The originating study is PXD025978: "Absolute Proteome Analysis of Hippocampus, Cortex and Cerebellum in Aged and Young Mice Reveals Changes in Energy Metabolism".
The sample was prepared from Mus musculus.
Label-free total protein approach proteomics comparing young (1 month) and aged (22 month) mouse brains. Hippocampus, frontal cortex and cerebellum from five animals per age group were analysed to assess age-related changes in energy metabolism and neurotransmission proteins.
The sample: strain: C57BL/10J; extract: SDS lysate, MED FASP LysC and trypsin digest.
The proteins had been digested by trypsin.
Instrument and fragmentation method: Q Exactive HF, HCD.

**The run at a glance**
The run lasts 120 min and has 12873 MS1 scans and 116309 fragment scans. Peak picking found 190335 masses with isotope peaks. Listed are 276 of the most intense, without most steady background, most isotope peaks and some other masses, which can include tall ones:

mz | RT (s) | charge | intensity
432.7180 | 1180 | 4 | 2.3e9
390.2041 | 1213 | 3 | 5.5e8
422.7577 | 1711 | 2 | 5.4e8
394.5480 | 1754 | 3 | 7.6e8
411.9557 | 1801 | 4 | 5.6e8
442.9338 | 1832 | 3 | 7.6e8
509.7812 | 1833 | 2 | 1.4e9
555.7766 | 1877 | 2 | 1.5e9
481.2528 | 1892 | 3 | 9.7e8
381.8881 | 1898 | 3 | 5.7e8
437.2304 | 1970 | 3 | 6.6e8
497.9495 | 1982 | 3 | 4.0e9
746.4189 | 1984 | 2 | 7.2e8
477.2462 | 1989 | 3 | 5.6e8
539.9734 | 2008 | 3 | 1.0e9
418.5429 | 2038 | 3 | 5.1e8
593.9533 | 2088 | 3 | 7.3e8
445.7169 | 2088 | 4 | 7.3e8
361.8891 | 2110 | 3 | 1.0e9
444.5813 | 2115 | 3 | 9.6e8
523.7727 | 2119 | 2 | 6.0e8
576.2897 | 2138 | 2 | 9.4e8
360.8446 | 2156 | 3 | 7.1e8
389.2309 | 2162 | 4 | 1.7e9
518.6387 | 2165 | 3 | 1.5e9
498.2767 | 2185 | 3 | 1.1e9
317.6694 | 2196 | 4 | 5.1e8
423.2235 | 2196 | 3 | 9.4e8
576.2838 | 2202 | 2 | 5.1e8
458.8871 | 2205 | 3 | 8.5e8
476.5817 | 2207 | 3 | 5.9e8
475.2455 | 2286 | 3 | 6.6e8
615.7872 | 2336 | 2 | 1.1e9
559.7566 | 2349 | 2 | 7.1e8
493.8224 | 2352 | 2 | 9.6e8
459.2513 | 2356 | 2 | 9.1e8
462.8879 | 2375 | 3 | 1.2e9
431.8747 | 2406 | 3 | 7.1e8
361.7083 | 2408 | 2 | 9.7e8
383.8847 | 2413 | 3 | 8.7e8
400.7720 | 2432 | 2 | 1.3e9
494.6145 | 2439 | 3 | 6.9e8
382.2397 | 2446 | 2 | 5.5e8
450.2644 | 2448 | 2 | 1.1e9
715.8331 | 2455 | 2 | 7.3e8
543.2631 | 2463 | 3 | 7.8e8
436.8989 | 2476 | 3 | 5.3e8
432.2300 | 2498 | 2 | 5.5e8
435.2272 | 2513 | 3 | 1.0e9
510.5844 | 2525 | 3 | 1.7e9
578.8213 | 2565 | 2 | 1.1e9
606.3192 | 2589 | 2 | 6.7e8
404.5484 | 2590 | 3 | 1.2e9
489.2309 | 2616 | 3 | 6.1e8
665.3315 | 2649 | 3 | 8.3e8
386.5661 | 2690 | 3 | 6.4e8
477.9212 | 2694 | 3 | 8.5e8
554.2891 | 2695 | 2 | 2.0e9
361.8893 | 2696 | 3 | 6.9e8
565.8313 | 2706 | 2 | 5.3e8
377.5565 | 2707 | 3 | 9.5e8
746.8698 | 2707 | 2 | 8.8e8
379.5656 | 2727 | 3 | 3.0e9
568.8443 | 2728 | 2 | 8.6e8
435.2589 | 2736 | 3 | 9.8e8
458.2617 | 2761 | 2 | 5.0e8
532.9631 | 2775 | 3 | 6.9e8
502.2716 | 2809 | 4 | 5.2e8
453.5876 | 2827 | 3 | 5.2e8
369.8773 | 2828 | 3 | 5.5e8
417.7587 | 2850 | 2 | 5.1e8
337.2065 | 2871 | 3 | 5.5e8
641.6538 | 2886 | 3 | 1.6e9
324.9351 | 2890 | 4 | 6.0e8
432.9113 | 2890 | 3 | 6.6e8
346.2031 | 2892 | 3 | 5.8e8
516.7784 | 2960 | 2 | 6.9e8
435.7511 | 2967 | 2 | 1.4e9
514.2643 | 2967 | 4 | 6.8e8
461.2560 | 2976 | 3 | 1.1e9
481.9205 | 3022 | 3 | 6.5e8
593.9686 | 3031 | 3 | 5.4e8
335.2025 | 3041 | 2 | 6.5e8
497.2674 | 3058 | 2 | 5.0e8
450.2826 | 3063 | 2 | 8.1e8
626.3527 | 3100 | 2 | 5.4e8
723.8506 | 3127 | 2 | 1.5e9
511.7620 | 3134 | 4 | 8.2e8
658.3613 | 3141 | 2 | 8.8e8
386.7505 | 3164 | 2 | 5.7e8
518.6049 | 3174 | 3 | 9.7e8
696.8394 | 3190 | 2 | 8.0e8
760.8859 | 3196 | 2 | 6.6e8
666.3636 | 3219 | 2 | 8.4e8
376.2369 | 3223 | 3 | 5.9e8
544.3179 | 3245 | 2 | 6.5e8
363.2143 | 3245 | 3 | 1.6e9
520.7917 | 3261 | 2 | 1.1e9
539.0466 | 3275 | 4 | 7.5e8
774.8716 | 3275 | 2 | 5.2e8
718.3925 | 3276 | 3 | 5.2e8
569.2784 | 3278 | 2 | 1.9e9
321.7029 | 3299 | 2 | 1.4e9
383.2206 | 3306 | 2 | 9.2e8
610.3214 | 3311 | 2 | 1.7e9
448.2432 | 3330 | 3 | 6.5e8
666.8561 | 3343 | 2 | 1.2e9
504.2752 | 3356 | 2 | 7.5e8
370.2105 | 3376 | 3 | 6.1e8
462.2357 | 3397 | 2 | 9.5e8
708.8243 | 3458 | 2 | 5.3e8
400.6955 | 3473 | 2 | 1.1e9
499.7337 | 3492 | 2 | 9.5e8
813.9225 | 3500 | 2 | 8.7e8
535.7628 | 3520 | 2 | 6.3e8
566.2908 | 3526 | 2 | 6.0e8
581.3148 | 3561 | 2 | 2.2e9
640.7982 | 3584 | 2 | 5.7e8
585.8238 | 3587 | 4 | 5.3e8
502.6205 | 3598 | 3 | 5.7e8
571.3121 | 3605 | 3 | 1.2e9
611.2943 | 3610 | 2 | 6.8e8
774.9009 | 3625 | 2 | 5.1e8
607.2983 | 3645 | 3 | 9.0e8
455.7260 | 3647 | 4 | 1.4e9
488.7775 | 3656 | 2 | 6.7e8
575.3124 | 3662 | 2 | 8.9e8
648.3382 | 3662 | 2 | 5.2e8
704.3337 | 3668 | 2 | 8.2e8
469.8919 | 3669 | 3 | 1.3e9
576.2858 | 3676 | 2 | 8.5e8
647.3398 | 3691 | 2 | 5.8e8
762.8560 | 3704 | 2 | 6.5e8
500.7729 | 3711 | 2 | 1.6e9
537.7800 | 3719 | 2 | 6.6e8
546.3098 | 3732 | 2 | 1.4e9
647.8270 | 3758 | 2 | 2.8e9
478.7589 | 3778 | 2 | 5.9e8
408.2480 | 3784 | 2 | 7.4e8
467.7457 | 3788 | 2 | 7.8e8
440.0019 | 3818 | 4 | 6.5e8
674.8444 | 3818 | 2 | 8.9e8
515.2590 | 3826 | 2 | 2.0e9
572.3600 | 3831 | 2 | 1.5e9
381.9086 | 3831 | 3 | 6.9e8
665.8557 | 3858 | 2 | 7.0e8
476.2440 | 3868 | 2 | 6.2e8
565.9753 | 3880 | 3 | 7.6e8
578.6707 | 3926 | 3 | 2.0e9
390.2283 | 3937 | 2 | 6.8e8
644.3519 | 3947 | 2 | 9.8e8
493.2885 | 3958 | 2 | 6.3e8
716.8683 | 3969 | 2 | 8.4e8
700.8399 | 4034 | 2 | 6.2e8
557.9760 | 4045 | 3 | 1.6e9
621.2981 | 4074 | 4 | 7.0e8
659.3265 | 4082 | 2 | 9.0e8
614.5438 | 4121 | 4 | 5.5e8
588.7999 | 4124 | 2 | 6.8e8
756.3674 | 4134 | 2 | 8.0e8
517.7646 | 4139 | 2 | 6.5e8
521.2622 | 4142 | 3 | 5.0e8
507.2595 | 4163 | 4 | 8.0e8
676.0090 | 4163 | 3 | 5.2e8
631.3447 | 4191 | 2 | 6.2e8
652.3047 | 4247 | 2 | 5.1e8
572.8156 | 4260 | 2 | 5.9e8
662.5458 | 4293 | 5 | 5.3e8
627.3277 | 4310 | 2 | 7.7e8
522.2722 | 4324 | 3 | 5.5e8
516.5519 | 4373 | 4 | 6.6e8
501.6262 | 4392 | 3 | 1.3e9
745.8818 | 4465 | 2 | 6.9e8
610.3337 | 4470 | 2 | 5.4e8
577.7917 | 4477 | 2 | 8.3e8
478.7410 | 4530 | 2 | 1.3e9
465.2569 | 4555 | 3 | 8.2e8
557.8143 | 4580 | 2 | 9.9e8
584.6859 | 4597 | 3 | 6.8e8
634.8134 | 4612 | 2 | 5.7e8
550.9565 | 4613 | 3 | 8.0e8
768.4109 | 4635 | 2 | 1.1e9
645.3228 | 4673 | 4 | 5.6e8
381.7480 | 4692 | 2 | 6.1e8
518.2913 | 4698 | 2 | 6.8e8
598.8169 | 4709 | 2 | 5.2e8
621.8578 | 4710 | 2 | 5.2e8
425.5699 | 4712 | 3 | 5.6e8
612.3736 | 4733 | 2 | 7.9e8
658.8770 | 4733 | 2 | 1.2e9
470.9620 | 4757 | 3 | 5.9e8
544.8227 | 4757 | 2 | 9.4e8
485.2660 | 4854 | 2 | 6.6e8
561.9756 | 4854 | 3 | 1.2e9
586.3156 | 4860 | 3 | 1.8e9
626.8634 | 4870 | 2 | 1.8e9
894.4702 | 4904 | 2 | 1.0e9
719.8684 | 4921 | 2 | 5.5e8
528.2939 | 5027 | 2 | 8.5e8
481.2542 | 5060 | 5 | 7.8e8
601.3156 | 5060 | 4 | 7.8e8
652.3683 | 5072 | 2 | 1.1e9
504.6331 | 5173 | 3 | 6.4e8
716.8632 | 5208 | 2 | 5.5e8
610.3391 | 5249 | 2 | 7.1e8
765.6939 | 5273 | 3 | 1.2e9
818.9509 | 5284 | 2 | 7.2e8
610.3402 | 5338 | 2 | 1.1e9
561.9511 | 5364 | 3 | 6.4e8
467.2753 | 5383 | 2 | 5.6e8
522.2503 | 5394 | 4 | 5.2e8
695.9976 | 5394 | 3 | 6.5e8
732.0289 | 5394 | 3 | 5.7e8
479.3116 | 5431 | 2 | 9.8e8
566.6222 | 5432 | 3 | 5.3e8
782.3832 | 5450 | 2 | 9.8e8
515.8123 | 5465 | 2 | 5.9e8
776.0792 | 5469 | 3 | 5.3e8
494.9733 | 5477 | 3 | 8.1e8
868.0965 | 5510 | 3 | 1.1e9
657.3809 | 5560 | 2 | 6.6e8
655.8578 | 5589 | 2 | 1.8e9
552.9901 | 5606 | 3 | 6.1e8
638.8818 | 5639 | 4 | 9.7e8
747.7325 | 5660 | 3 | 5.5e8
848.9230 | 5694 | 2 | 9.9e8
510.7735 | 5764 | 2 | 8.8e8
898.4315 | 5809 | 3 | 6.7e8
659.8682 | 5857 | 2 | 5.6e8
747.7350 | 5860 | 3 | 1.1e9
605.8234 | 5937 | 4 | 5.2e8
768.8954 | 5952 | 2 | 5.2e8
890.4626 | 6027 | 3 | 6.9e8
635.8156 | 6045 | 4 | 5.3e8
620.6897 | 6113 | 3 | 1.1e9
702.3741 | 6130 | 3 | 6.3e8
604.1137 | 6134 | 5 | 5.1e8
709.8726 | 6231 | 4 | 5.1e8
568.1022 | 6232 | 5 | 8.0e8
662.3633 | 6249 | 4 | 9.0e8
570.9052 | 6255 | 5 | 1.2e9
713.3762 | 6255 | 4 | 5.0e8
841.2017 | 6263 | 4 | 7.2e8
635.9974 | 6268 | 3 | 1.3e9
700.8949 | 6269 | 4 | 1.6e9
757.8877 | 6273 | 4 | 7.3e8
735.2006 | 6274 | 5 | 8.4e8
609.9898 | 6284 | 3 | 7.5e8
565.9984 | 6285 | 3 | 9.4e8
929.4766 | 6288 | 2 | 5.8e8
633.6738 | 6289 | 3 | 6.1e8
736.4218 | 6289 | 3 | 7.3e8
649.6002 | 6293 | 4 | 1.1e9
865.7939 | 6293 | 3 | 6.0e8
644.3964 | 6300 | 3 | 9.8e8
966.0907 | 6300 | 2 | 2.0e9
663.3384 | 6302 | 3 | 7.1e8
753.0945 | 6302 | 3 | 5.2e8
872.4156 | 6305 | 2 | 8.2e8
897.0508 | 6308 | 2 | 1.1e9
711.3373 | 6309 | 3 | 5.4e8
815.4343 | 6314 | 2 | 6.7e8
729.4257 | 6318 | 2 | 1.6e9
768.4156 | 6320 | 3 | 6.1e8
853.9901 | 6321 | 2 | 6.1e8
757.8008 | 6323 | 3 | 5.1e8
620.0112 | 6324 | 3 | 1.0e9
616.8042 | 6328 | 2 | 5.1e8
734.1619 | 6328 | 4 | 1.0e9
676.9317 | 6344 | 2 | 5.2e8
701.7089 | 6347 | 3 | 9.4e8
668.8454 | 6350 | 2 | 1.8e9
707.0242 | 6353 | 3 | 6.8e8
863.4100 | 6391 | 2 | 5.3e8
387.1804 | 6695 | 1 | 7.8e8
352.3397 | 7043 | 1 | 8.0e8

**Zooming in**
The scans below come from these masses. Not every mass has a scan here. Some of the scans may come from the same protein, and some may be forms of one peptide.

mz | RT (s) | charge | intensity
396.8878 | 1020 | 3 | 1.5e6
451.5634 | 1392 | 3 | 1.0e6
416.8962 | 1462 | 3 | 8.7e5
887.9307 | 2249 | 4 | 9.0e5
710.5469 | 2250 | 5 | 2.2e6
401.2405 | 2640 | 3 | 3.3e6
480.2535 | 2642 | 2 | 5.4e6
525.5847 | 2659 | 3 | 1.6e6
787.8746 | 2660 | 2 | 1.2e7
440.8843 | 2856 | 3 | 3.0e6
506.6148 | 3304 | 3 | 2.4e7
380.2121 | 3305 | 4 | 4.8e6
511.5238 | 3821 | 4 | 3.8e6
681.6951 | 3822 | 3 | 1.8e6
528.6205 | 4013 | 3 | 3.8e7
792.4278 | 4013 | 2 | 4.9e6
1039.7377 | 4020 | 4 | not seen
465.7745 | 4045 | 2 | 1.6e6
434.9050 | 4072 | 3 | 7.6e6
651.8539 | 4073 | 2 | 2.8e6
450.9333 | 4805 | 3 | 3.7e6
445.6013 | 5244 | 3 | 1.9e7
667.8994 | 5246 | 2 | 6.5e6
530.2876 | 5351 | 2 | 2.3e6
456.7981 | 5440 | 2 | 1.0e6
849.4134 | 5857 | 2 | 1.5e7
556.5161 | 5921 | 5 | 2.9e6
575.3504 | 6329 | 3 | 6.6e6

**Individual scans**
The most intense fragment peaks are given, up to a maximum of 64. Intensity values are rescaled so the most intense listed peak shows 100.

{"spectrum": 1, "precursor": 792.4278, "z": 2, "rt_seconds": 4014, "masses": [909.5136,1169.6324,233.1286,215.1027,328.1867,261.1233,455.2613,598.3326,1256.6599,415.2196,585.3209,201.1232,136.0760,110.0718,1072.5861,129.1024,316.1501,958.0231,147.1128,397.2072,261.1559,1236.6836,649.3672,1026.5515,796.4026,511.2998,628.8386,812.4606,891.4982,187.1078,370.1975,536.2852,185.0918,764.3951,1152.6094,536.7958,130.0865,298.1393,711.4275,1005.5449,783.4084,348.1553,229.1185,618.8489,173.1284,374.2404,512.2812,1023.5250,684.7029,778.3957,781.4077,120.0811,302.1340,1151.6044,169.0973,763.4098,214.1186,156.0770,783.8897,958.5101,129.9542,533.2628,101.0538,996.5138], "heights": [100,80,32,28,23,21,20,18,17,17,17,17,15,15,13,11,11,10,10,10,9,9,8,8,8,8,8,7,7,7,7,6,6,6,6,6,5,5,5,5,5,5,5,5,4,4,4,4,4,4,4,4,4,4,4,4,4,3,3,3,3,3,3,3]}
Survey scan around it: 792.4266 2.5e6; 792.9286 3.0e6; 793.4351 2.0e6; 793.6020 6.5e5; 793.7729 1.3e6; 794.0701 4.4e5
Putative peptide: VDLSPYPTISHINK
ID confidence: 0.99
From: Maleylacetoacetate isomerase (Gstz1, Q9WVL0)
Identified fragments:
mz,ion
110.0718,imm. H
129.1024,y1-H2O
130.0865,y1-NH3
136.0760,imm. Y
147.1128,y1
173.1284,int. LS-CO
185.0918,int. SP
187.1078,a2
201.1232,int. LS
215.1027,b2
229.1185,int. DL
233.1286,int. PY-CO
261.1233,int. PY
261.1559,y2
298.1393,int. DLS-H2O
316.1501,int. DLS
328.1867,b3
348.1553,int. SPY
374.2404,y3
397.2072,b4-H2O
415.2196,b4
455.2613,y8++
511.2998,y4
536.2852,int. PTISH
536.7958,y9++
585.3209,y10++
598.3326,y5
628.8386,y11++
649.3672,int. PTISHI
812.4606,y7
891.4982,y8-H2O
909.5136,y8
1072.5861,y9
1152.6094,y10-NH3
1169.6324,y10
1256.6599,y11

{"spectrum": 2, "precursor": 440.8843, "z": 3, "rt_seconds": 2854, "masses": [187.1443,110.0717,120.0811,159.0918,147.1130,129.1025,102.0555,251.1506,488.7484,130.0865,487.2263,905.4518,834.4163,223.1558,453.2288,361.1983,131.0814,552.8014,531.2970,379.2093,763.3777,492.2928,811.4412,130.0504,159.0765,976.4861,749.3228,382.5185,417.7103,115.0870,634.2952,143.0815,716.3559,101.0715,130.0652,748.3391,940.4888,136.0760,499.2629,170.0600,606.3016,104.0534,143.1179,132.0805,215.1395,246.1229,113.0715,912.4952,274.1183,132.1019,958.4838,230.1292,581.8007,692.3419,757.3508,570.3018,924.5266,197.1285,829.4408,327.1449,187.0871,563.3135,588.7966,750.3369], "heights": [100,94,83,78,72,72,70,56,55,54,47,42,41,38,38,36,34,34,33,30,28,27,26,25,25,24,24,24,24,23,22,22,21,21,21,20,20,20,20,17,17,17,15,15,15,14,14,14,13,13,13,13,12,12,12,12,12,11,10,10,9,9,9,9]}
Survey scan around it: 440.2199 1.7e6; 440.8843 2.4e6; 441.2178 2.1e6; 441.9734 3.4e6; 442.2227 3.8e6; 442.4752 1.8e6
Putative peptide: ASWAAAAERMEK
ID confidence: 0.99
From: Junction-mediating and -regulatory protein (Jmy, Q9QXM1)
Identified fragments:
mz,ion
102.0555,imm. E
104.0534,imm. M
129.1025,y1-H2O
130.0865,y1-NH3
131.0814,a2
147.1130,y1
159.0765,b2
159.0918,imm. W
327.1449,b3-H2O
417.7103,y7++
453.2288,y8++
487.2263,b5
488.7484,y9++
692.3419,y5
763.3777,y6
834.4163,y7
905.4518,y8
958.4838,y9-H2O
976.4861,y9

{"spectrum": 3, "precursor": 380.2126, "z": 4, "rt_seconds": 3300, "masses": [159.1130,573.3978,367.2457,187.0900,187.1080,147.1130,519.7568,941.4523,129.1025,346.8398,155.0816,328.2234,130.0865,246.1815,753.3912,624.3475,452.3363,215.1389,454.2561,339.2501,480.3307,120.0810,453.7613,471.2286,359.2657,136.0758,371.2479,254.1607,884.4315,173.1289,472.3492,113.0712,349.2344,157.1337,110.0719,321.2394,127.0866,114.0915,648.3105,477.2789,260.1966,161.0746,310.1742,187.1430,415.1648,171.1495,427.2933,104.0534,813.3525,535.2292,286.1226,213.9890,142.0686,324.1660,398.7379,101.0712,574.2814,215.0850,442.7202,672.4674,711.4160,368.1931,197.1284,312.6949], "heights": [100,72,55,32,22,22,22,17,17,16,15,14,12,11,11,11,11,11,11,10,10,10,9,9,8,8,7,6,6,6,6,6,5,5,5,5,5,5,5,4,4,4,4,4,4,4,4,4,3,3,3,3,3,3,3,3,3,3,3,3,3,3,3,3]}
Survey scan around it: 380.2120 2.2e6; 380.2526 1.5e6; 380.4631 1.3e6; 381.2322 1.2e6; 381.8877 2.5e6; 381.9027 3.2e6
Putative peptide: RPIIPGMEFSRSK
ID confidence: 0.99
From: Sphingosine 1-phosphate receptor 1 (S1pr1, O08530)
Identified fragments:
mz,ion
104.0534,imm. M
120.0810,imm. F
129.1025,y1-H2O
130.0865,y1-NH3
147.1130,y1
254.1607,b2
286.1226,int. PGM
339.2501,a3
346.8398,y9+++
349.2344,b3-H2O
367.2457,b3
368.1931,y6-H2O++
415.1648,int. PGME
442.7202,y7++
452.3363,a4
471.2286,y8++
477.2789,y4
480.3307,b4
519.7568,y9++
624.3475,y5
753.3912,y6
884.4315,y7
941.4523,y8

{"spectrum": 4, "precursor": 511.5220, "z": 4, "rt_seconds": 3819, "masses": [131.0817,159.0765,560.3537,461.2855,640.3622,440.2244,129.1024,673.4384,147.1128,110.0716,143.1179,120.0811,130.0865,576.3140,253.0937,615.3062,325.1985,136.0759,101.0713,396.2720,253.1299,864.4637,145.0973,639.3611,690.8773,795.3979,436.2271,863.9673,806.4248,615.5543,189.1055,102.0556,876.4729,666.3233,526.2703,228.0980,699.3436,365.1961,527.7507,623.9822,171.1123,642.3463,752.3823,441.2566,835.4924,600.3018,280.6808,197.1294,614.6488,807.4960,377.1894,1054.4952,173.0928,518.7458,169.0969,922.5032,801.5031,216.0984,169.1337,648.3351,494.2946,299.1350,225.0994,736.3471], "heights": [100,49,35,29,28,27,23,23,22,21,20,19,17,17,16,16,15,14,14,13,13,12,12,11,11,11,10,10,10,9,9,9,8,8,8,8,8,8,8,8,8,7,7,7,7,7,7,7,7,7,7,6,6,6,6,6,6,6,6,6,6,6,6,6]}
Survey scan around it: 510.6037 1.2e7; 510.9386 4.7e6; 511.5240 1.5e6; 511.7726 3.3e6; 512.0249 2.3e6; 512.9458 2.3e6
Putative peptide: SASAPAAHLFDSSQLVSARK
ID confidence: 0.90
From: Junction-mediating and -regulatory protein (Jmy, Q9QXM1)
Identified fragments:
mz,ion
101.0713,imm. Q
110.0716,imm. H
120.0811,imm. F
129.1024,y1-H2O
130.0865,y1-NH3
131.0817,a2
147.1128,y1
159.0765,b2
169.0969,int. AP
216.0984,int. SQ
228.0980,b3-H2O
280.6808,y5++
299.1350,b4-H2O
461.2855,y4
560.3537,y5
576.3140,y16+++
673.4384,y6
801.5031,y7
806.4248,b9
863.9673,y16++
864.4637,y16++ M+1

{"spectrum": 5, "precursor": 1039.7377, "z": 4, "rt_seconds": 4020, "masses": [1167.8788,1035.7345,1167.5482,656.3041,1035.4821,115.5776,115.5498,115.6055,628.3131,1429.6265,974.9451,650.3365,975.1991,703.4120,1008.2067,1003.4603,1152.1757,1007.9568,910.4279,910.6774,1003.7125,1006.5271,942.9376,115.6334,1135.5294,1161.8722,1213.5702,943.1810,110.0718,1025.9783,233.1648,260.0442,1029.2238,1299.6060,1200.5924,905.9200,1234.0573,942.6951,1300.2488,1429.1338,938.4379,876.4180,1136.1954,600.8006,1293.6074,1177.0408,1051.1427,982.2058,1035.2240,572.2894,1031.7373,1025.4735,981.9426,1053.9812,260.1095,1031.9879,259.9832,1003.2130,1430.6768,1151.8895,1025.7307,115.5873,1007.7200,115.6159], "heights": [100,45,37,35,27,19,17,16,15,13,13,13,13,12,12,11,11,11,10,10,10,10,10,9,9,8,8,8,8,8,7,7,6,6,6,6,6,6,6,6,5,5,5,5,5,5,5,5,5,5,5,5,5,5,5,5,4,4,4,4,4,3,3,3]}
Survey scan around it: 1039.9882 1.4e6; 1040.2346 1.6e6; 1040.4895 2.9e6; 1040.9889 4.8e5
Putative peptide: FLEEHPGGEEVLREQAGGDATENFEDVGHSTDARELSK
ID confidence: 0.60
Close rivals: other (prob. 0.40)
From: Cytochrome b5 (Cyb5a, P56395), if the peptide is right
Identified fragments:
mz,ion
110.0718,imm. H
233.1648,a2
572.2894,y10++
600.8006,y11++
628.3131,a5
650.3365,y12++
656.3041,b5
703.4120,y6
1006.5271,y9
1025.9783,b19++
1035.2240,precursor-H2O++++
1035.4821,precursor-NH3++++
1035.7345,precursor-NH3++++ M+1
1167.5482,y33+++
1167.8788,y33+++ M+1
1200.5924,y11
1429.1338,b26++
1429.6265,b26++ M+1

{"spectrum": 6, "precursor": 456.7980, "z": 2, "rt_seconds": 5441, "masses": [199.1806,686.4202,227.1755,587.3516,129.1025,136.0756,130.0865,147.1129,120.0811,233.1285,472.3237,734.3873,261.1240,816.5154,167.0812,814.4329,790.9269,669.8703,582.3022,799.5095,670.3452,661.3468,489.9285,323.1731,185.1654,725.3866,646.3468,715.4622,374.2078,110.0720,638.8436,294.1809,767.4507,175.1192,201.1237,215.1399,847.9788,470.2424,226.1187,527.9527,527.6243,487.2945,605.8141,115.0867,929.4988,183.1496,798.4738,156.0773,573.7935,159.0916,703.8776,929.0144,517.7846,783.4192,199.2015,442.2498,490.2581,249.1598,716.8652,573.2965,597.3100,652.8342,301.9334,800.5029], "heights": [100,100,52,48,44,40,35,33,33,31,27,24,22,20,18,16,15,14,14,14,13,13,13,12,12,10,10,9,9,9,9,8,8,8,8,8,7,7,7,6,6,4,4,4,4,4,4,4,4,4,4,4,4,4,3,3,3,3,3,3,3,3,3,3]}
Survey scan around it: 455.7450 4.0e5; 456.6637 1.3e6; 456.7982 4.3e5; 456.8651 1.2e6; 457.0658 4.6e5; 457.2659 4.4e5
Putative peptide: LLVDAILR
ID confidence: 0.95
From: Ufm1-specific protease 2 (Ufsp2, Q99K23)
Identified fragments:
mz,ion
175.1192,y1
199.1806,a2
227.1755,b2
294.1809,y5++
472.3237,y4
587.3516,y5
686.4202,y6
799.5095,y7

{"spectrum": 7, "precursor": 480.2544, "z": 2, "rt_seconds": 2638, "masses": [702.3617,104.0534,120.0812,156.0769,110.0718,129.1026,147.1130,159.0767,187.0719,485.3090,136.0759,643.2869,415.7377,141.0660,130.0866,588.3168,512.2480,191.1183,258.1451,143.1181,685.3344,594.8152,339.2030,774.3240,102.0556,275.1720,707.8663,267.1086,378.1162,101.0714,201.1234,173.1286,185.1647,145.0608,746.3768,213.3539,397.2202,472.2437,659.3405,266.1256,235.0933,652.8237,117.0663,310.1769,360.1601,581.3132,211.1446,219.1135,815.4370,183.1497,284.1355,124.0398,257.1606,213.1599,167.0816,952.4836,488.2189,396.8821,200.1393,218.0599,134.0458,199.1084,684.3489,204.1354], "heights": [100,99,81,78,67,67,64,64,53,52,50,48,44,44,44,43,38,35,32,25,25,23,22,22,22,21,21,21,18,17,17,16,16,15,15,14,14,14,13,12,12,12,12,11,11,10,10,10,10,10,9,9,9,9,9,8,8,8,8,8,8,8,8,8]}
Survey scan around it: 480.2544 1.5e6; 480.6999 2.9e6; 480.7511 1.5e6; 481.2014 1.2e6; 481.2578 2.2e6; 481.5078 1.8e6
Putative peptide: SGINCPIQK
ID confidence: 0.99
From: NPC intracellular cholesterol transporter 2 (Npc2, Q9Z0J0)
Identified fragments:
mz,ion
101.0714,imm. Q
117.0663,a2
129.1026,y1-H2O
130.0866,y1-NH3
145.0608,b2
147.1130,y1
257.1606,y2-H2O
258.1451,b3
275.1720,y2
339.2030,int. PIQ
485.3090,y4
588.3168,y5
685.3344,b7
702.3617,y6

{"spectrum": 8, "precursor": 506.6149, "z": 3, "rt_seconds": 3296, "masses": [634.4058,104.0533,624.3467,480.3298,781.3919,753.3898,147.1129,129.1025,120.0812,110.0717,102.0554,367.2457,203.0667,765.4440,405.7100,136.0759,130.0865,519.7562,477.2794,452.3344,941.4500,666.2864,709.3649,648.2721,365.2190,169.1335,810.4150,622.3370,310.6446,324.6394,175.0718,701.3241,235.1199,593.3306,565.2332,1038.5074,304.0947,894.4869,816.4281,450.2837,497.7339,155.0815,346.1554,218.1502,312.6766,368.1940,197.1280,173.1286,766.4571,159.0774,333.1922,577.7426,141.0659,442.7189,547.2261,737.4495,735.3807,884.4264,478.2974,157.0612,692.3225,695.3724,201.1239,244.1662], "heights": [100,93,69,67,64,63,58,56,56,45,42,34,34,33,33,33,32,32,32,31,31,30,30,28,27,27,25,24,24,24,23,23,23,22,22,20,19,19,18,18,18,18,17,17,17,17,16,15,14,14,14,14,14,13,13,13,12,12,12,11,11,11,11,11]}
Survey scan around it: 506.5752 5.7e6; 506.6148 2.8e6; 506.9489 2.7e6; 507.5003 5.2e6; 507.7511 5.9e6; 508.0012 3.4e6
The same neutral mass as scan 3, at another charge and at about the same time. Shared peaks include scan 3's y1, y4, y5, y6, y7, y7++, y8 and y9++.
Putative peptide: RPIIPGMEFSRSK
ID confidence: 0.99
From: Sphingosine 1-phosphate receptor 1 (S1pr1, O08530)
Identified fragments:
mz,ion
102.0554,imm. E
104.0533,imm. M
120.0812,imm. F
129.1025,y1-H2O
130.0865,y1-NH3
147.1129,y1
155.0815,int. PG
312.6766,y5++
367.2457,b3
368.1940,y6-H2O++
442.7189,y7++
452.3344,a4
477.2794,y4
480.3298,b4
519.7562,y9++
624.3467,y5
634.4058,b6
735.3807,y6-H2O
737.4495,a7
753.3898,y6
765.4440,b7
884.4264,y7
894.4869,b8
941.4500,y8
1038.5074,y9
Further peaks fit a co-eluting peptide: HPESNTAGMDIFAK [z=3] - y2 218.1502, b2 235.1199, y3 365.2190, b5 565.2332, y5 593.3306, b6 666.2864, y7 781.3919

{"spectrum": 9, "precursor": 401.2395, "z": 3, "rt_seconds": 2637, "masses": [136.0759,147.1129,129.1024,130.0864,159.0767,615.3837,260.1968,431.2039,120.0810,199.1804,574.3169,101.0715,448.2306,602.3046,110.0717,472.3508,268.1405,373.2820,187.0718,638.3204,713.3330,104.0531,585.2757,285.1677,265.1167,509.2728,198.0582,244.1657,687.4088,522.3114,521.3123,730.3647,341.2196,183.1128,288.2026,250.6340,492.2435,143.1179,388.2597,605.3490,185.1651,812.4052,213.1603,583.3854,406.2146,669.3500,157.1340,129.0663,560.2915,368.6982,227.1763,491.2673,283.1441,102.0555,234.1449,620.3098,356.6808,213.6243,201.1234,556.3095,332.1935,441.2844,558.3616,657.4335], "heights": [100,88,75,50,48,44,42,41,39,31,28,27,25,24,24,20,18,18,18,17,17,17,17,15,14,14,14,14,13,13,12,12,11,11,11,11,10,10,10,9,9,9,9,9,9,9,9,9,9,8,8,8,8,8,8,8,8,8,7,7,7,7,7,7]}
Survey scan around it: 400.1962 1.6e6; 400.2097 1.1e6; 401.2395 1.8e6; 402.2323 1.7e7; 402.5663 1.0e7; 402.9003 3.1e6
Putative peptide: QRYPGQVILK
ID confidence: 0.99
From: Junction-mediating and -regulatory protein (Jmy, Q9QXM1)
Identified fragments:
mz,ion
101.0715,a1
129.1024,y1-H2O
130.0864,y1-NH3
136.0759,imm. Y
147.1129,y1
185.1651,int. VI-CO
199.1804,int. IL-CO
213.1603,int. VI
227.1763,int. IL
260.1968,y2
268.1405,b2-NH3
285.1677,b2
341.2196,int. QVI
356.6808,b6-H2O++
373.2820,y3
406.2146,b7-H2O++
431.2039,b3-NH3
448.2306,b3
472.3508,y4
583.3854,y5-NH3
585.2757,b5-NH3
602.3046,b5
657.4335,y6
713.3330,b6-NH3
730.3647,b6
812.4052,b7-NH3

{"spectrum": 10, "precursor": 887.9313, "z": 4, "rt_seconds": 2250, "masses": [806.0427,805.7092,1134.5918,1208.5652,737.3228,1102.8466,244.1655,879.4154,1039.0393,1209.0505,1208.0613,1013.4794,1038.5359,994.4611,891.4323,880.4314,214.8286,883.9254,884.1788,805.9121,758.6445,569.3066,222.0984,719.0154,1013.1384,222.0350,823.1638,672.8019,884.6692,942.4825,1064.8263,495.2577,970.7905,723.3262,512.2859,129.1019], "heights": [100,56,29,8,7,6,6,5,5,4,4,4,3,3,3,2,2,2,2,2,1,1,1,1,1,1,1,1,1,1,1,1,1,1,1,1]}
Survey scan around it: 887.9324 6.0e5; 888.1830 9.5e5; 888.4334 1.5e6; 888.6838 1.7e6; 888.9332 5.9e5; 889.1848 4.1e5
Putative peptide: MEEEQRQRQEEPPPGPQRPDPPASAAAGPGNPK
ID confidence: 0.60
Close rivals: other (prob. 0.40)
From: Telomerase RNA component interacting RNase (Trir, Q9D735), if the peptide is right
Identified fragments:
mz,ion
129.1019,y1-H2O
244.1655,y2
495.2577,y5-NH3
512.2859,y5
569.3066,y6
672.8019,b10++
737.3228,b11++
805.7092,b20+++
806.0427,b20+++ M+1
1013.1384,b28+++
1013.4794,b28+++ M+1
1038.5359,y22++
1039.0393,y22++ M+1
1134.5918,y13
1208.0613,b20++
1208.5652,b20++ M+1

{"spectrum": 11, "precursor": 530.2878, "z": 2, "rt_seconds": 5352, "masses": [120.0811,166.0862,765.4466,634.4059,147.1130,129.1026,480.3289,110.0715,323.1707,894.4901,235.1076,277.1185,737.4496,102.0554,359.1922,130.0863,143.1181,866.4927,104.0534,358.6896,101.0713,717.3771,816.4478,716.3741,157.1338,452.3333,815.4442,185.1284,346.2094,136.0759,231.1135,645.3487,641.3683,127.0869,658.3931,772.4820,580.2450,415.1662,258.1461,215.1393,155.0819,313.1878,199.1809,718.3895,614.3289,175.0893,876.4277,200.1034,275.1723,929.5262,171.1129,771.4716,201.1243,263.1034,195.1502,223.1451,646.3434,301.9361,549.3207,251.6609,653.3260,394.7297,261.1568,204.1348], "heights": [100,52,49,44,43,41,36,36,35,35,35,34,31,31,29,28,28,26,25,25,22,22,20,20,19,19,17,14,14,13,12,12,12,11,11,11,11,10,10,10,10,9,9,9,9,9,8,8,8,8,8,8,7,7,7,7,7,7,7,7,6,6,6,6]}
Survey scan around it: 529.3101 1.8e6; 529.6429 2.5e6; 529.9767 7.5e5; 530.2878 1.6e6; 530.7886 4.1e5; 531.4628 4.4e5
Against scan 8, this peptide measures about 458.26 Da lighter. Shared peaks include that scan's b4, b6, b7 and b8. Moved by the same mass: that scan's y5 to 166.0862 (y1 here), y9 to 580.2450 (y5 here).
Putative peptide: RPIIPGMEF
ID confidence: 0.95
From: Sphingosine 1-phosphate receptor 1 (S1pr1, O08530)
Identified fragments:
mz,ion
102.0554,imm. E
104.0534,imm. M
120.0811,imm. F
166.0862,y1
277.1185,y2-H2O
415.1662,int. PGME
452.3333,a4
480.3289,b4
580.2450,y5
634.4059,b6
737.4496,a7
765.4466,b7
866.4927,a8
894.4901,b8

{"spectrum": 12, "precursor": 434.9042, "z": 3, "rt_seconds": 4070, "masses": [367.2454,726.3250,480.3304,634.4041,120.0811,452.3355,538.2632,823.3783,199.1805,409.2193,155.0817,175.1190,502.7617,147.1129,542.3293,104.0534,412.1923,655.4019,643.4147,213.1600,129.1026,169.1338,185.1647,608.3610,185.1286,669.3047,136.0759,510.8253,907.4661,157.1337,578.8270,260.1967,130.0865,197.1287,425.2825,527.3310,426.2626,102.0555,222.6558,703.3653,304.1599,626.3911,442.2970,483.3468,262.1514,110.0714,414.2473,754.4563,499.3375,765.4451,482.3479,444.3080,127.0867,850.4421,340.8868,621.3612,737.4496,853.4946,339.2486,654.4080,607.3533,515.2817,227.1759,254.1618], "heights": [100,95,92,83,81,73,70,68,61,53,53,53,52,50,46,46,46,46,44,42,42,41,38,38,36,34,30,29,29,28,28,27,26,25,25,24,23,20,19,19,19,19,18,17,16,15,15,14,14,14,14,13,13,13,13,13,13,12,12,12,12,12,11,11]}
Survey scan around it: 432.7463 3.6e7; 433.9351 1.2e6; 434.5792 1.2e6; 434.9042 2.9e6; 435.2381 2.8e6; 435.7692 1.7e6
Relative to scan 3, this peptide measures about 215.13 Da lighter. Shared peaks include scan 3's b2, b3 and b4. Moved by the same mass: scan 3's y4 to 262.1514 (y2 here), y5 to 409.2193 (y3 here), y6 to 538.2632 (y4 here), y7 to 669.3047 (y5 here), y8 to 726.3250 (y6 here).
Putative peptide: RPIIPGMEFSR
ID confidence: 0.99
From: Sphingosine 1-phosphate receptor 1 (S1pr1, O08530)
Identified fragments:
mz,ion
102.0555,imm. E
104.0534,imm. M
120.0811,imm. F
127.0867,int. PG-CO
155.0817,int. PG
175.1190,y1
199.1805,int. II-CO
227.1759,int. II
254.1618,b2
262.1514,y2
339.2486,a3
367.2454,b3
409.2193,y3
412.1923,y7++
452.3355,a4
480.3304,b4
538.2632,y4
634.4041,b6
669.3047,y5
726.3250,y6
737.4496,a7
765.4451,b7
823.3783,y7

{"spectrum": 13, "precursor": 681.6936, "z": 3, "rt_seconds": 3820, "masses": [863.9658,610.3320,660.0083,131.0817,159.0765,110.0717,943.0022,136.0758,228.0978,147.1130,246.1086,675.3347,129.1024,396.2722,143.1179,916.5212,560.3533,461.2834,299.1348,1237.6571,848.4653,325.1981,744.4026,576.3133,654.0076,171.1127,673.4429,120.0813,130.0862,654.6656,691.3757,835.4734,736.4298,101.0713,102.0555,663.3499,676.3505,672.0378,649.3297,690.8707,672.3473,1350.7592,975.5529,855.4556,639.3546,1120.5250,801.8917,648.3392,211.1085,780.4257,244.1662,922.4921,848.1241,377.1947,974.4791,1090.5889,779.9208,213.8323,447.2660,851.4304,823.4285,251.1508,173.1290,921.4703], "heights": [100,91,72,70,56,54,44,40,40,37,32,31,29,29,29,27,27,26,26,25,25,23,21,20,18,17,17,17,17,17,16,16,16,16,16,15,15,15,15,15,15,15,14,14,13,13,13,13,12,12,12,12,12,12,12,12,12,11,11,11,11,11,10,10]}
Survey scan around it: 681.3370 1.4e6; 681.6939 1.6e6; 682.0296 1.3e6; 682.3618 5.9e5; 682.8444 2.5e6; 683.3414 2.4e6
The same neutral mass as scan 4, in a different charge state and at about the same time. Recurring here: scan 4's b2, y1, y4, y5, y6 and y16++.
Putative peptide: SASAPAAHLFDSSQLVSARK
ID confidence: 0.99
From: Junction-mediating and -regulatory protein (Jmy, Q9QXM1)
Identified fragments:
mz,ion
101.0713,imm. Q
110.0717,imm. H
120.0813,imm. F
129.1024,y1-H2O
130.0862,y1-NH3
131.0817,a2
147.1130,y1
159.0765,b2
228.0978,b3-H2O
246.1086,b3
251.1508,int. HL
299.1348,b4-H2O
377.1947,int. PAAH
461.2834,y4
560.3533,y5
610.3320,y11-H2O++
673.4429,y6
744.4026,y13++
779.9208,y14++
780.4257,y14++ M+1
855.4556,y16-NH3++
863.9658,y16++
943.0022,y18++
975.5529,y9
1090.5889,y10
1237.6571,y11

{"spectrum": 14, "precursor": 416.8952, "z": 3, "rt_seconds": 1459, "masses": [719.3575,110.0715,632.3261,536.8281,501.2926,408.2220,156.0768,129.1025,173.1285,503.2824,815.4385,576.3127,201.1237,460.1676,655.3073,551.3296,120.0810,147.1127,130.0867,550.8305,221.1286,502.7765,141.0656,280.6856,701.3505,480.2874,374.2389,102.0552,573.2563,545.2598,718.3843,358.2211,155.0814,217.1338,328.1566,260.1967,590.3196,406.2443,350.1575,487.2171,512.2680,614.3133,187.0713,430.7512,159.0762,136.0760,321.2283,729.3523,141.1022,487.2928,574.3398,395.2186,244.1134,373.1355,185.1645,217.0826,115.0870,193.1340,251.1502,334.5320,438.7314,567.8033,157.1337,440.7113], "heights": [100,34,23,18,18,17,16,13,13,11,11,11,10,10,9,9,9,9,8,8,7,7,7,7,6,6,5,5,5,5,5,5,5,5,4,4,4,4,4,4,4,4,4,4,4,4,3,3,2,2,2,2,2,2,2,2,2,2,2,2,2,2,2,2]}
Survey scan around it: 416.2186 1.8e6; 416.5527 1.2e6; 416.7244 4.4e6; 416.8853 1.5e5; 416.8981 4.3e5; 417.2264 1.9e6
Putative peptide: not identified

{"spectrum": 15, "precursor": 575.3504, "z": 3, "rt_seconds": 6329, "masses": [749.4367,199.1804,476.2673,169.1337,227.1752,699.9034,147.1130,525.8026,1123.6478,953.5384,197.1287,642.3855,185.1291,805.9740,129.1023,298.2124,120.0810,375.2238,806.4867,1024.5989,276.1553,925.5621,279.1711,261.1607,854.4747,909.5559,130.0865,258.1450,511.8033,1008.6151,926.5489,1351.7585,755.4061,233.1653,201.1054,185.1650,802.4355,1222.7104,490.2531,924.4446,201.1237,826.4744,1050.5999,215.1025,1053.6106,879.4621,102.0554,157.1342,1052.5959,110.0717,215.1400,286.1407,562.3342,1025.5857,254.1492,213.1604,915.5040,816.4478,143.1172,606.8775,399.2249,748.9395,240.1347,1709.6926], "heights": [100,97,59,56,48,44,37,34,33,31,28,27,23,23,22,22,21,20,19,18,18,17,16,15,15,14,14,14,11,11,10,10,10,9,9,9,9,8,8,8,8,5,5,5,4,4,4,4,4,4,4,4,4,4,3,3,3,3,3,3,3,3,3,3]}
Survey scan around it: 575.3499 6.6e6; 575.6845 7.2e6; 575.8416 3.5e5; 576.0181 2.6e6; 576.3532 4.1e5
Putative peptide: LLVDAILRQLVDVEK
ID confidence: 0.99
From: Ufm1-specific protease 2 (Ufsp2, Q99K23)
Identified fragments:
mz,ion
102.0554,imm. E
129.1023,y1-H2O
130.0865,y1-NH3
147.1130,y1
157.1342,int. AI-CO
185.1291,int. AI
185.1650,int. LV-CO
199.1804,a2
213.1604,int. LV
215.1025,int. VD
227.1752,b2
258.1450,y2-H2O
276.1553,y2
286.1407,int. VDA
298.2124,int. AIL
375.2238,y3
399.2249,int. LVDA
490.2531,y4
606.8775,y10++
642.3855,y11++
699.9034,y12++
749.4367,y13++
805.9740,y14++

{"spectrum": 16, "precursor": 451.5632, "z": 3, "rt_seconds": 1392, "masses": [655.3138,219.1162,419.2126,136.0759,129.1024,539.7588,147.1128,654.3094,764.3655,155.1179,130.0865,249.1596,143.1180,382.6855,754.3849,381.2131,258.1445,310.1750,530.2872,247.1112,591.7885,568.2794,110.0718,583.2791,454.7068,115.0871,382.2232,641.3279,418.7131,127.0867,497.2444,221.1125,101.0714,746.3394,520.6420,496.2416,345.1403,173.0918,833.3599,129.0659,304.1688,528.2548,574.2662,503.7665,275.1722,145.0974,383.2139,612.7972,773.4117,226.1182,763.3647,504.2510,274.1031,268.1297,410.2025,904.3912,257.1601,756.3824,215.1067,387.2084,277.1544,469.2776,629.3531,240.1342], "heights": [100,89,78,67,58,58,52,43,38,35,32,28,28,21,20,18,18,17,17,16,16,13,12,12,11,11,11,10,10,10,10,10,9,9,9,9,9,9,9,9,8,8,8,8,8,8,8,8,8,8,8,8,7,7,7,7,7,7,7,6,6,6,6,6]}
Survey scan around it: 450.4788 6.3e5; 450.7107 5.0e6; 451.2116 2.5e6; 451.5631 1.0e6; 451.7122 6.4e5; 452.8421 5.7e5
Putative peptide: AVYDRMRADQK
ID confidence: 0.80
Close rivals: other (prob. 0.20)
From: Junction-mediating and -regulatory protein (Jmy, Q9QXM1), if the peptide is right
Identified fragments:
mz,ion
101.0714,imm. Q
129.1024,y1-H2O
130.0865,y1-NH3
136.0759,imm. Y
143.1180,a2
147.1128,y1
257.1601,y2-H2O
258.1445,y2-NH3
275.1722,y2
539.7588,b9++
583.2791,y9-NH3++
591.7885,y9++
641.3279,y10++

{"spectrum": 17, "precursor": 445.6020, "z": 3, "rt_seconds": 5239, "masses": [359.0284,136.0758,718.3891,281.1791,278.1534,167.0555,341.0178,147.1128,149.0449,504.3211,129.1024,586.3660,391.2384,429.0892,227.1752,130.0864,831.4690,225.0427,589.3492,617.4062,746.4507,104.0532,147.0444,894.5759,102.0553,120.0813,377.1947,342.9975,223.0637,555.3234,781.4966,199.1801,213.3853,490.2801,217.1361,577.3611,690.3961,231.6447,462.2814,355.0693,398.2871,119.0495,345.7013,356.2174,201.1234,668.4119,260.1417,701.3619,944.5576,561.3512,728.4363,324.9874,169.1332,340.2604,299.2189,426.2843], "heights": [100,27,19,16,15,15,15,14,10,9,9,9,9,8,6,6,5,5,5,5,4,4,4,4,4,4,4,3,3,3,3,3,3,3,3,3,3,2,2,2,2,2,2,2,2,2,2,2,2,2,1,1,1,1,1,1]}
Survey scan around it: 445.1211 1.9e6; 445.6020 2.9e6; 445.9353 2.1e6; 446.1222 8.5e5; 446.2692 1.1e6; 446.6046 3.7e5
Putative peptide: YGRIVEILLMK
ID confidence: 0.99
From: RNA binding motif protein, X-linked-like-1 (Rbmxl1, Q91VM5)
Identified fragments:
mz,ion
102.0553,imm. E
104.0532,imm. M
129.1024,y1-H2O
130.0864,y1-NH3
136.0758,imm. Y
147.1128,y1
260.1417,y2-H2O
278.1534,y2
340.2604,int. ILL
356.2174,int. EIL
377.1947,b3
391.2384,y3
426.2843,int. GRIV
462.2814,a4
490.2801,b4
504.3211,y4
561.3512,a5
577.3611,y10-H2O++
586.3660,y10++
589.3492,b5
617.4062,y5
690.3961,a6
701.3619,b6-NH3
718.3891,b6
728.4363,y6-H2O
746.4507,y6
831.4690,b7
944.5576,b8

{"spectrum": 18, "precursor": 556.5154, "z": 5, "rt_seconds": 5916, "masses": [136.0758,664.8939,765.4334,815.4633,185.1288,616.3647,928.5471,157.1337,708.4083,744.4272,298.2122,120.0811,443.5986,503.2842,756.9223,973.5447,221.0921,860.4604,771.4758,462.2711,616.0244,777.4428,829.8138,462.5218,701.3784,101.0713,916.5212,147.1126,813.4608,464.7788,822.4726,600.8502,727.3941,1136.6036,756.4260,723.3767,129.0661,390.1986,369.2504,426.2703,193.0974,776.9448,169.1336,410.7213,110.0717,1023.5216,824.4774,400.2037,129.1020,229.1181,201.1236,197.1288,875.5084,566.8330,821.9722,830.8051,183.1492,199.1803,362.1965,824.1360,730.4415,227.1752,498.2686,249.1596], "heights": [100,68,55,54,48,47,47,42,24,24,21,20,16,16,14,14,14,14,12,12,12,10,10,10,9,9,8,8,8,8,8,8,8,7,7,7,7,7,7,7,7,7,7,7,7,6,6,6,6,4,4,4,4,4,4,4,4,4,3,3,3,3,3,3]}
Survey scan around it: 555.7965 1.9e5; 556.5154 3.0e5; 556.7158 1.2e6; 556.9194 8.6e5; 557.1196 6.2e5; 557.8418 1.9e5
Putative peptide: unidentified

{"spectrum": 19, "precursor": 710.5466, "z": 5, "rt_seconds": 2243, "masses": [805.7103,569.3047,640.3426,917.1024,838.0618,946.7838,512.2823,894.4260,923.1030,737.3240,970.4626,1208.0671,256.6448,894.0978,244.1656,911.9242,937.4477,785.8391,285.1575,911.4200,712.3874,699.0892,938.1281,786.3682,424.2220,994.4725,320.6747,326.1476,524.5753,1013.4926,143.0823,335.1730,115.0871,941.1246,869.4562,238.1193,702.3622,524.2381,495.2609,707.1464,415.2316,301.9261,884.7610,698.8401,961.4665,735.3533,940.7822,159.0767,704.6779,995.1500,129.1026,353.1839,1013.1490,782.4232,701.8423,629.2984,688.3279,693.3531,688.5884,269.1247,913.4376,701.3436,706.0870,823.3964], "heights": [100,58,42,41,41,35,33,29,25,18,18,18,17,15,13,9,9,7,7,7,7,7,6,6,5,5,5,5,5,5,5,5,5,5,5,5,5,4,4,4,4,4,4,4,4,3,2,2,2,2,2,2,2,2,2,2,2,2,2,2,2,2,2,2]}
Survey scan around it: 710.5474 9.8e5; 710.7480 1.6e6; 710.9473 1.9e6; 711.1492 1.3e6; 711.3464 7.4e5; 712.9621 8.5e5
Putative peptide: MEEEQRQRQEEPPPGPQRPDPPASAAAGPGNPK
ID confidence: 0.90
From: Telomerase RNA component interacting RNase (Trir, Q9D735)
Identified fragments:
mz,ion
115.0871,int. AA-CO
129.1026,y1-H2O
143.0823,int. AA
159.0767,int. AS
244.1656,y2
256.6448,y5++
269.1247,int. PGN
285.1575,y6++
320.6747,y7++
326.1476,int. GPGN
353.1839,int. PPAS
415.2316,y4
424.2220,int. PPASA
495.2609,y5-NH3
512.2823,y5
524.2381,b12+++
524.5753,b12+++ M+1
569.3047,y6
640.3426,y7
707.1464,precursor-NH3^5
737.3240,b11++
782.4232,y9
805.7103,b20+++
838.0618,b21+++
869.4562,y10
894.0978,b23+++
894.4260,b23+++ M+1
911.4200,b15++
911.9242,b15++ M+1
923.1030,b24+++
946.7838,b25+++
970.4626,b26+++
1013.1490,b28+++
1013.4926,b28+++ M+1
1208.0671,b20++

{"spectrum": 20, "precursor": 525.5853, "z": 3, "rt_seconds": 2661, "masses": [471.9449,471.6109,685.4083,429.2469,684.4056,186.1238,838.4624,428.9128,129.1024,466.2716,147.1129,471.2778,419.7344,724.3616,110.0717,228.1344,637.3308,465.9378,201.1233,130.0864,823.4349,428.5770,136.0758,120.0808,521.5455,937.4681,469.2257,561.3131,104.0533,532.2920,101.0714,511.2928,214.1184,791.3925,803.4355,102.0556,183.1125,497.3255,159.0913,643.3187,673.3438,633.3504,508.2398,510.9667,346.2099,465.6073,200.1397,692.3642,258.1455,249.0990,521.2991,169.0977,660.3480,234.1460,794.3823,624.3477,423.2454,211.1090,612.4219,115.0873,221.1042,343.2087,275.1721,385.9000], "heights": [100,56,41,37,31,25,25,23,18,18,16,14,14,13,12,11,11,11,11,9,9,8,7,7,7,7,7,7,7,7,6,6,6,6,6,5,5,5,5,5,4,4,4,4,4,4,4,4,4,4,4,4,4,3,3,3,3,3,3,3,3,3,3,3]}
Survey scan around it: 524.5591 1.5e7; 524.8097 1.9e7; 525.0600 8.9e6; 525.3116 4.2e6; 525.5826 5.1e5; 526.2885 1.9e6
Putative peptide: QVGQENQMQWAQK
ID confidence: 0.90
From: Maleylacetoacetate isomerase (Gstz1, Q9WVL0)
Identified fragments:
mz,ion
101.0714,a1
102.0556,imm. E
104.0533,imm. M
129.1024,y1-H2O
130.0864,y1-NH3
147.1129,y1
159.0913,imm. W
200.1397,a2
211.1090,b2-NH3
228.1344,b2
258.1455,y2-NH3
275.1721,y2
346.2099,y3
532.2920,y4
643.3187,y5-NH3
660.3480,y5
791.3925,y6

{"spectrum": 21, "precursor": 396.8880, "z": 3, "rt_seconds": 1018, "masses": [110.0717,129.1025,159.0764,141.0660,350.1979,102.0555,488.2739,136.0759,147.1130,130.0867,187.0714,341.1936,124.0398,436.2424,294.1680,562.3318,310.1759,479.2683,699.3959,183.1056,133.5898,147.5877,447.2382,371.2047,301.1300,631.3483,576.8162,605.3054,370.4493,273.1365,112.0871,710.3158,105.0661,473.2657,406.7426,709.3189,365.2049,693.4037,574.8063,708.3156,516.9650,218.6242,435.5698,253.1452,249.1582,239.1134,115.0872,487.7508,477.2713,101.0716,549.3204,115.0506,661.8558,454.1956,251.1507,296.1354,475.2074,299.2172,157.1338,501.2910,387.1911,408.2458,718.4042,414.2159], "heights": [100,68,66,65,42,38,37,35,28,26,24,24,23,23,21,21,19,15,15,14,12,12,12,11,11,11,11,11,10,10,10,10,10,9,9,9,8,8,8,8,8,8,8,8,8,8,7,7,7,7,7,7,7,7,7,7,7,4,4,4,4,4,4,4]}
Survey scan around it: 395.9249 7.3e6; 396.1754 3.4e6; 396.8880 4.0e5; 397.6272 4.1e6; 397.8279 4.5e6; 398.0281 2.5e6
Putative peptide: GGVYLHTSARK
ID confidence: 0.99
From: TBC1 domain family member 17 (Tbc1d17, Q8BYH7)
Identified fragments:
mz,ion
110.0717,imm. H
112.0871,imm. R-NH3
115.0506,b2
129.1025,y1-H2O
130.0867,y1-NH3
136.0759,imm. Y
147.1130,y1
341.1936,y6-H2O++
350.1979,y6++
406.7426,y7++
414.2159,int. YLH
479.2683,y8-H2O++
488.2739,y8++
562.3318,y5
699.3959,y6

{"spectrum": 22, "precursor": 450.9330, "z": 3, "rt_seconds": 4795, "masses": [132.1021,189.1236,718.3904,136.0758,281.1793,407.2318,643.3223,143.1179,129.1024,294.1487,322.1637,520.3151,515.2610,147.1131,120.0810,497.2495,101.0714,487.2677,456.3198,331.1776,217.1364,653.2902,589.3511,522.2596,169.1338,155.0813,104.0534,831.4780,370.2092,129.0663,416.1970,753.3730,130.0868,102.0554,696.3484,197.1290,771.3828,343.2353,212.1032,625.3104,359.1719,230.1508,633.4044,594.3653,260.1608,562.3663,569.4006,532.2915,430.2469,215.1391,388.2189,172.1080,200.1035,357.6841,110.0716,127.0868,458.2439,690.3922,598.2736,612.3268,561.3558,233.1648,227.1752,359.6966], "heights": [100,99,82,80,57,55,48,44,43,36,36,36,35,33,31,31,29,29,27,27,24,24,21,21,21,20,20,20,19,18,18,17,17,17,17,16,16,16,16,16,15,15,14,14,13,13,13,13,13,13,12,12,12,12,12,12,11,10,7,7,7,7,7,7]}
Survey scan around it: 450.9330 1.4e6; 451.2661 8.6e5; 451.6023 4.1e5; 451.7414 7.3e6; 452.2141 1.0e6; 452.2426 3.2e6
Against scan 17, the neutral mass is about 15.99 Da heavier. The peaks in common include that scan's b5, b6, b7 and y1. Shifted by that mass, divided by the ion's charge: scan 17's y2 to 294.1487, y3 to 407.2318, y4 to 520.3151, y5 to 633.4044, y10++ to 594.3653.
Putative peptide: YGRIVEILLM(+15.99)K
ID confidence: 0.99
From: RNA binding motif protein, X-linked-like-1 (Rbmxl1, Q91VM5)
Identified fragments:
mz,ion
102.0554,imm. E
104.0534,imm. M
129.1024,y1-H2O
130.0868,y1-NH3
136.0758,imm. Y
147.1131,y1
230.1508,y2-CH4SO
294.1487,y2
343.2353,y3-CH4SO
359.6966,b6++
407.2318,y3
456.3198,y4-CH4SO
520.3151,y4
561.3558,a5
562.3663,y10-CH4SO++
569.4006,y5-CH4SO
589.3511,b5
594.3653,y10++
633.4044,y5
690.3922,a6
718.3904,b6
831.4780,b7
Further peaks fit a co-eluting peptide: GPGFGVQAGL [z=2] - y1 132.1021, b2 155.0813, y2 189.1236, b3 212.1032, y3 260.1608, b4 359.1719, y4 388.2189, b5 416.1970, b6 515.2610, b7 643.3223, b9 771.3828

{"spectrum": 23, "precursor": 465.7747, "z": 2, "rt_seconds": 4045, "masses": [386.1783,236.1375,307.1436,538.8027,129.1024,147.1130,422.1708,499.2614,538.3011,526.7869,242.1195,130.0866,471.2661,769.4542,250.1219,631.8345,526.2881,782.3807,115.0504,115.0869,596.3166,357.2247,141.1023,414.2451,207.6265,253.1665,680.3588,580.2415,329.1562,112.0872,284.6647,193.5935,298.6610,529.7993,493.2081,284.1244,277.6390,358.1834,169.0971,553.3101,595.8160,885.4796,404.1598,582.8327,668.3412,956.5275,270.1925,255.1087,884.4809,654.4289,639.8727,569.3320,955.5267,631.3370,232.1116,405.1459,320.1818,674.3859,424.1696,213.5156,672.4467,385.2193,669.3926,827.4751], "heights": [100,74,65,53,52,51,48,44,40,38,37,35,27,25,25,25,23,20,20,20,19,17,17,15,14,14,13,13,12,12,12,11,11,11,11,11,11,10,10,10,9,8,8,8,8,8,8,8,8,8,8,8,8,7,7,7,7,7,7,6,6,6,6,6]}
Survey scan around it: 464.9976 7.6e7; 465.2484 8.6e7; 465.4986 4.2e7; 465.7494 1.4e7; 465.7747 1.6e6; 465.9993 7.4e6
Putative peptide: unidentified
Several fragments fit a peptide of similar m/z: GGDRIPADLRIISANGCK [z=4] - b2 115.0504, y1 147.1130, y2 250.1219, y3 307.1436, b4 386.1783, b5 499.2614, b6 596.3166, b8 782.3807

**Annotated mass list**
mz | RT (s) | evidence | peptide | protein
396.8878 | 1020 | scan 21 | GGVYLHTSARK | Tbc1d17
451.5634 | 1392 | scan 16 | AVYDRMRADQK (uncertain) | Jmy, if the peptide is right
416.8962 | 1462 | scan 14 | unknown | -
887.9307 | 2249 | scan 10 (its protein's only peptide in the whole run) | MEEEQRQRQEEPPPGPQRPDPPASAAAGPGNPK (uncertain) | Trir, if the peptide is right (rests on one peptide)
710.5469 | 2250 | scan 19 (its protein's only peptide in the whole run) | MEEEQRQRQEEPPPGPQRPDPPASAAAGPGNPK | Trir (rests on one peptide)
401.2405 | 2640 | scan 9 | QRYPGQVILK | Jmy
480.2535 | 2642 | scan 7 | SGINCPIQK | Npc2
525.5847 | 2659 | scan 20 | QVGQENQMQWAQK | Gstz1
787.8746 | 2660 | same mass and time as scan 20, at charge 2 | QVGQENQMQWAQK | Gstz1
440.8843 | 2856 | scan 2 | ASWAAAAERMEK | Jmy
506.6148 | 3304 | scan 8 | RPIIPGMEFSRSK | S1pr1
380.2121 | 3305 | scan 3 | RPIIPGMEFSRSK | S1pr1
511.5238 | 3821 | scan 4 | SASAPAAHLFDSSQLVSARK | Jmy
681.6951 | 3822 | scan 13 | SASAPAAHLFDSSQLVSARK | Jmy
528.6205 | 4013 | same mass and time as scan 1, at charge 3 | VDLSPYPTISHINK | Gstz1
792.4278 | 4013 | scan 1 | VDLSPYPTISHINK | Gstz1
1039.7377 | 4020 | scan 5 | FLEEHPGGEEVLREQAGGDATENFEDVGHSTDARELSK (uncertain) | Cyb5a, if the peptide is right
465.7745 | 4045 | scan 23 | unknown | -
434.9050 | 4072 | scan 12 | RPIIPGMEFSR | S1pr1
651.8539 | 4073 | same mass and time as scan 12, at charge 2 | RPIIPGMEFSR | S1pr1
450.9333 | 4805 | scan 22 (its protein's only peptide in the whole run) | YGRIVEILLM(+15.99)K | Rbmxl1 (rests on one peptide)
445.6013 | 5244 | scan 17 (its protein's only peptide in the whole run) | YGRIVEILLMK | Rbmxl1 (rests on one peptide)
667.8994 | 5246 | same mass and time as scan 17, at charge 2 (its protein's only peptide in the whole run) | YGRIVEILLMK | Rbmxl1 (rests on one peptide)
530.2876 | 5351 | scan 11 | RPIIPGMEF | S1pr1
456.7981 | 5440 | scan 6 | LLVDAILR | Ufsp2
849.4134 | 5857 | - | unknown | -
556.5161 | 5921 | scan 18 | unknown | -
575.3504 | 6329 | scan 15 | LLVDAILRQLVDVEK | Ufsp2

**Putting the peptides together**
- Scans 1 and 20: 2 peptides of Maleylacetoacetate isomerase (Gstz1, Q9WVL0). These scans cover residues 121-133 and 178-191 of its 216 residues.
- Scans 2, 4, 9 and 13: 3 peptides of Junction-mediating and -regulatory protein (Jmy, Q9QXM1). These scans cover residues 459-470, 679-688 and 849-868 of its 983 residues. Scan 16 may belong here too.
- Scans 3, 8, 11 and 12: 3 peptides of Sphingosine 1-phosphate receptor 1 (S1pr1, O08530). These scans cover residues 342-354 of its 382 residues.
- Scans 6 and 15: 2 peptides of Ufm1-specific protease 2 (Ufsp2, Q99K23). These scans cover residues 160-174 of its 461 residues.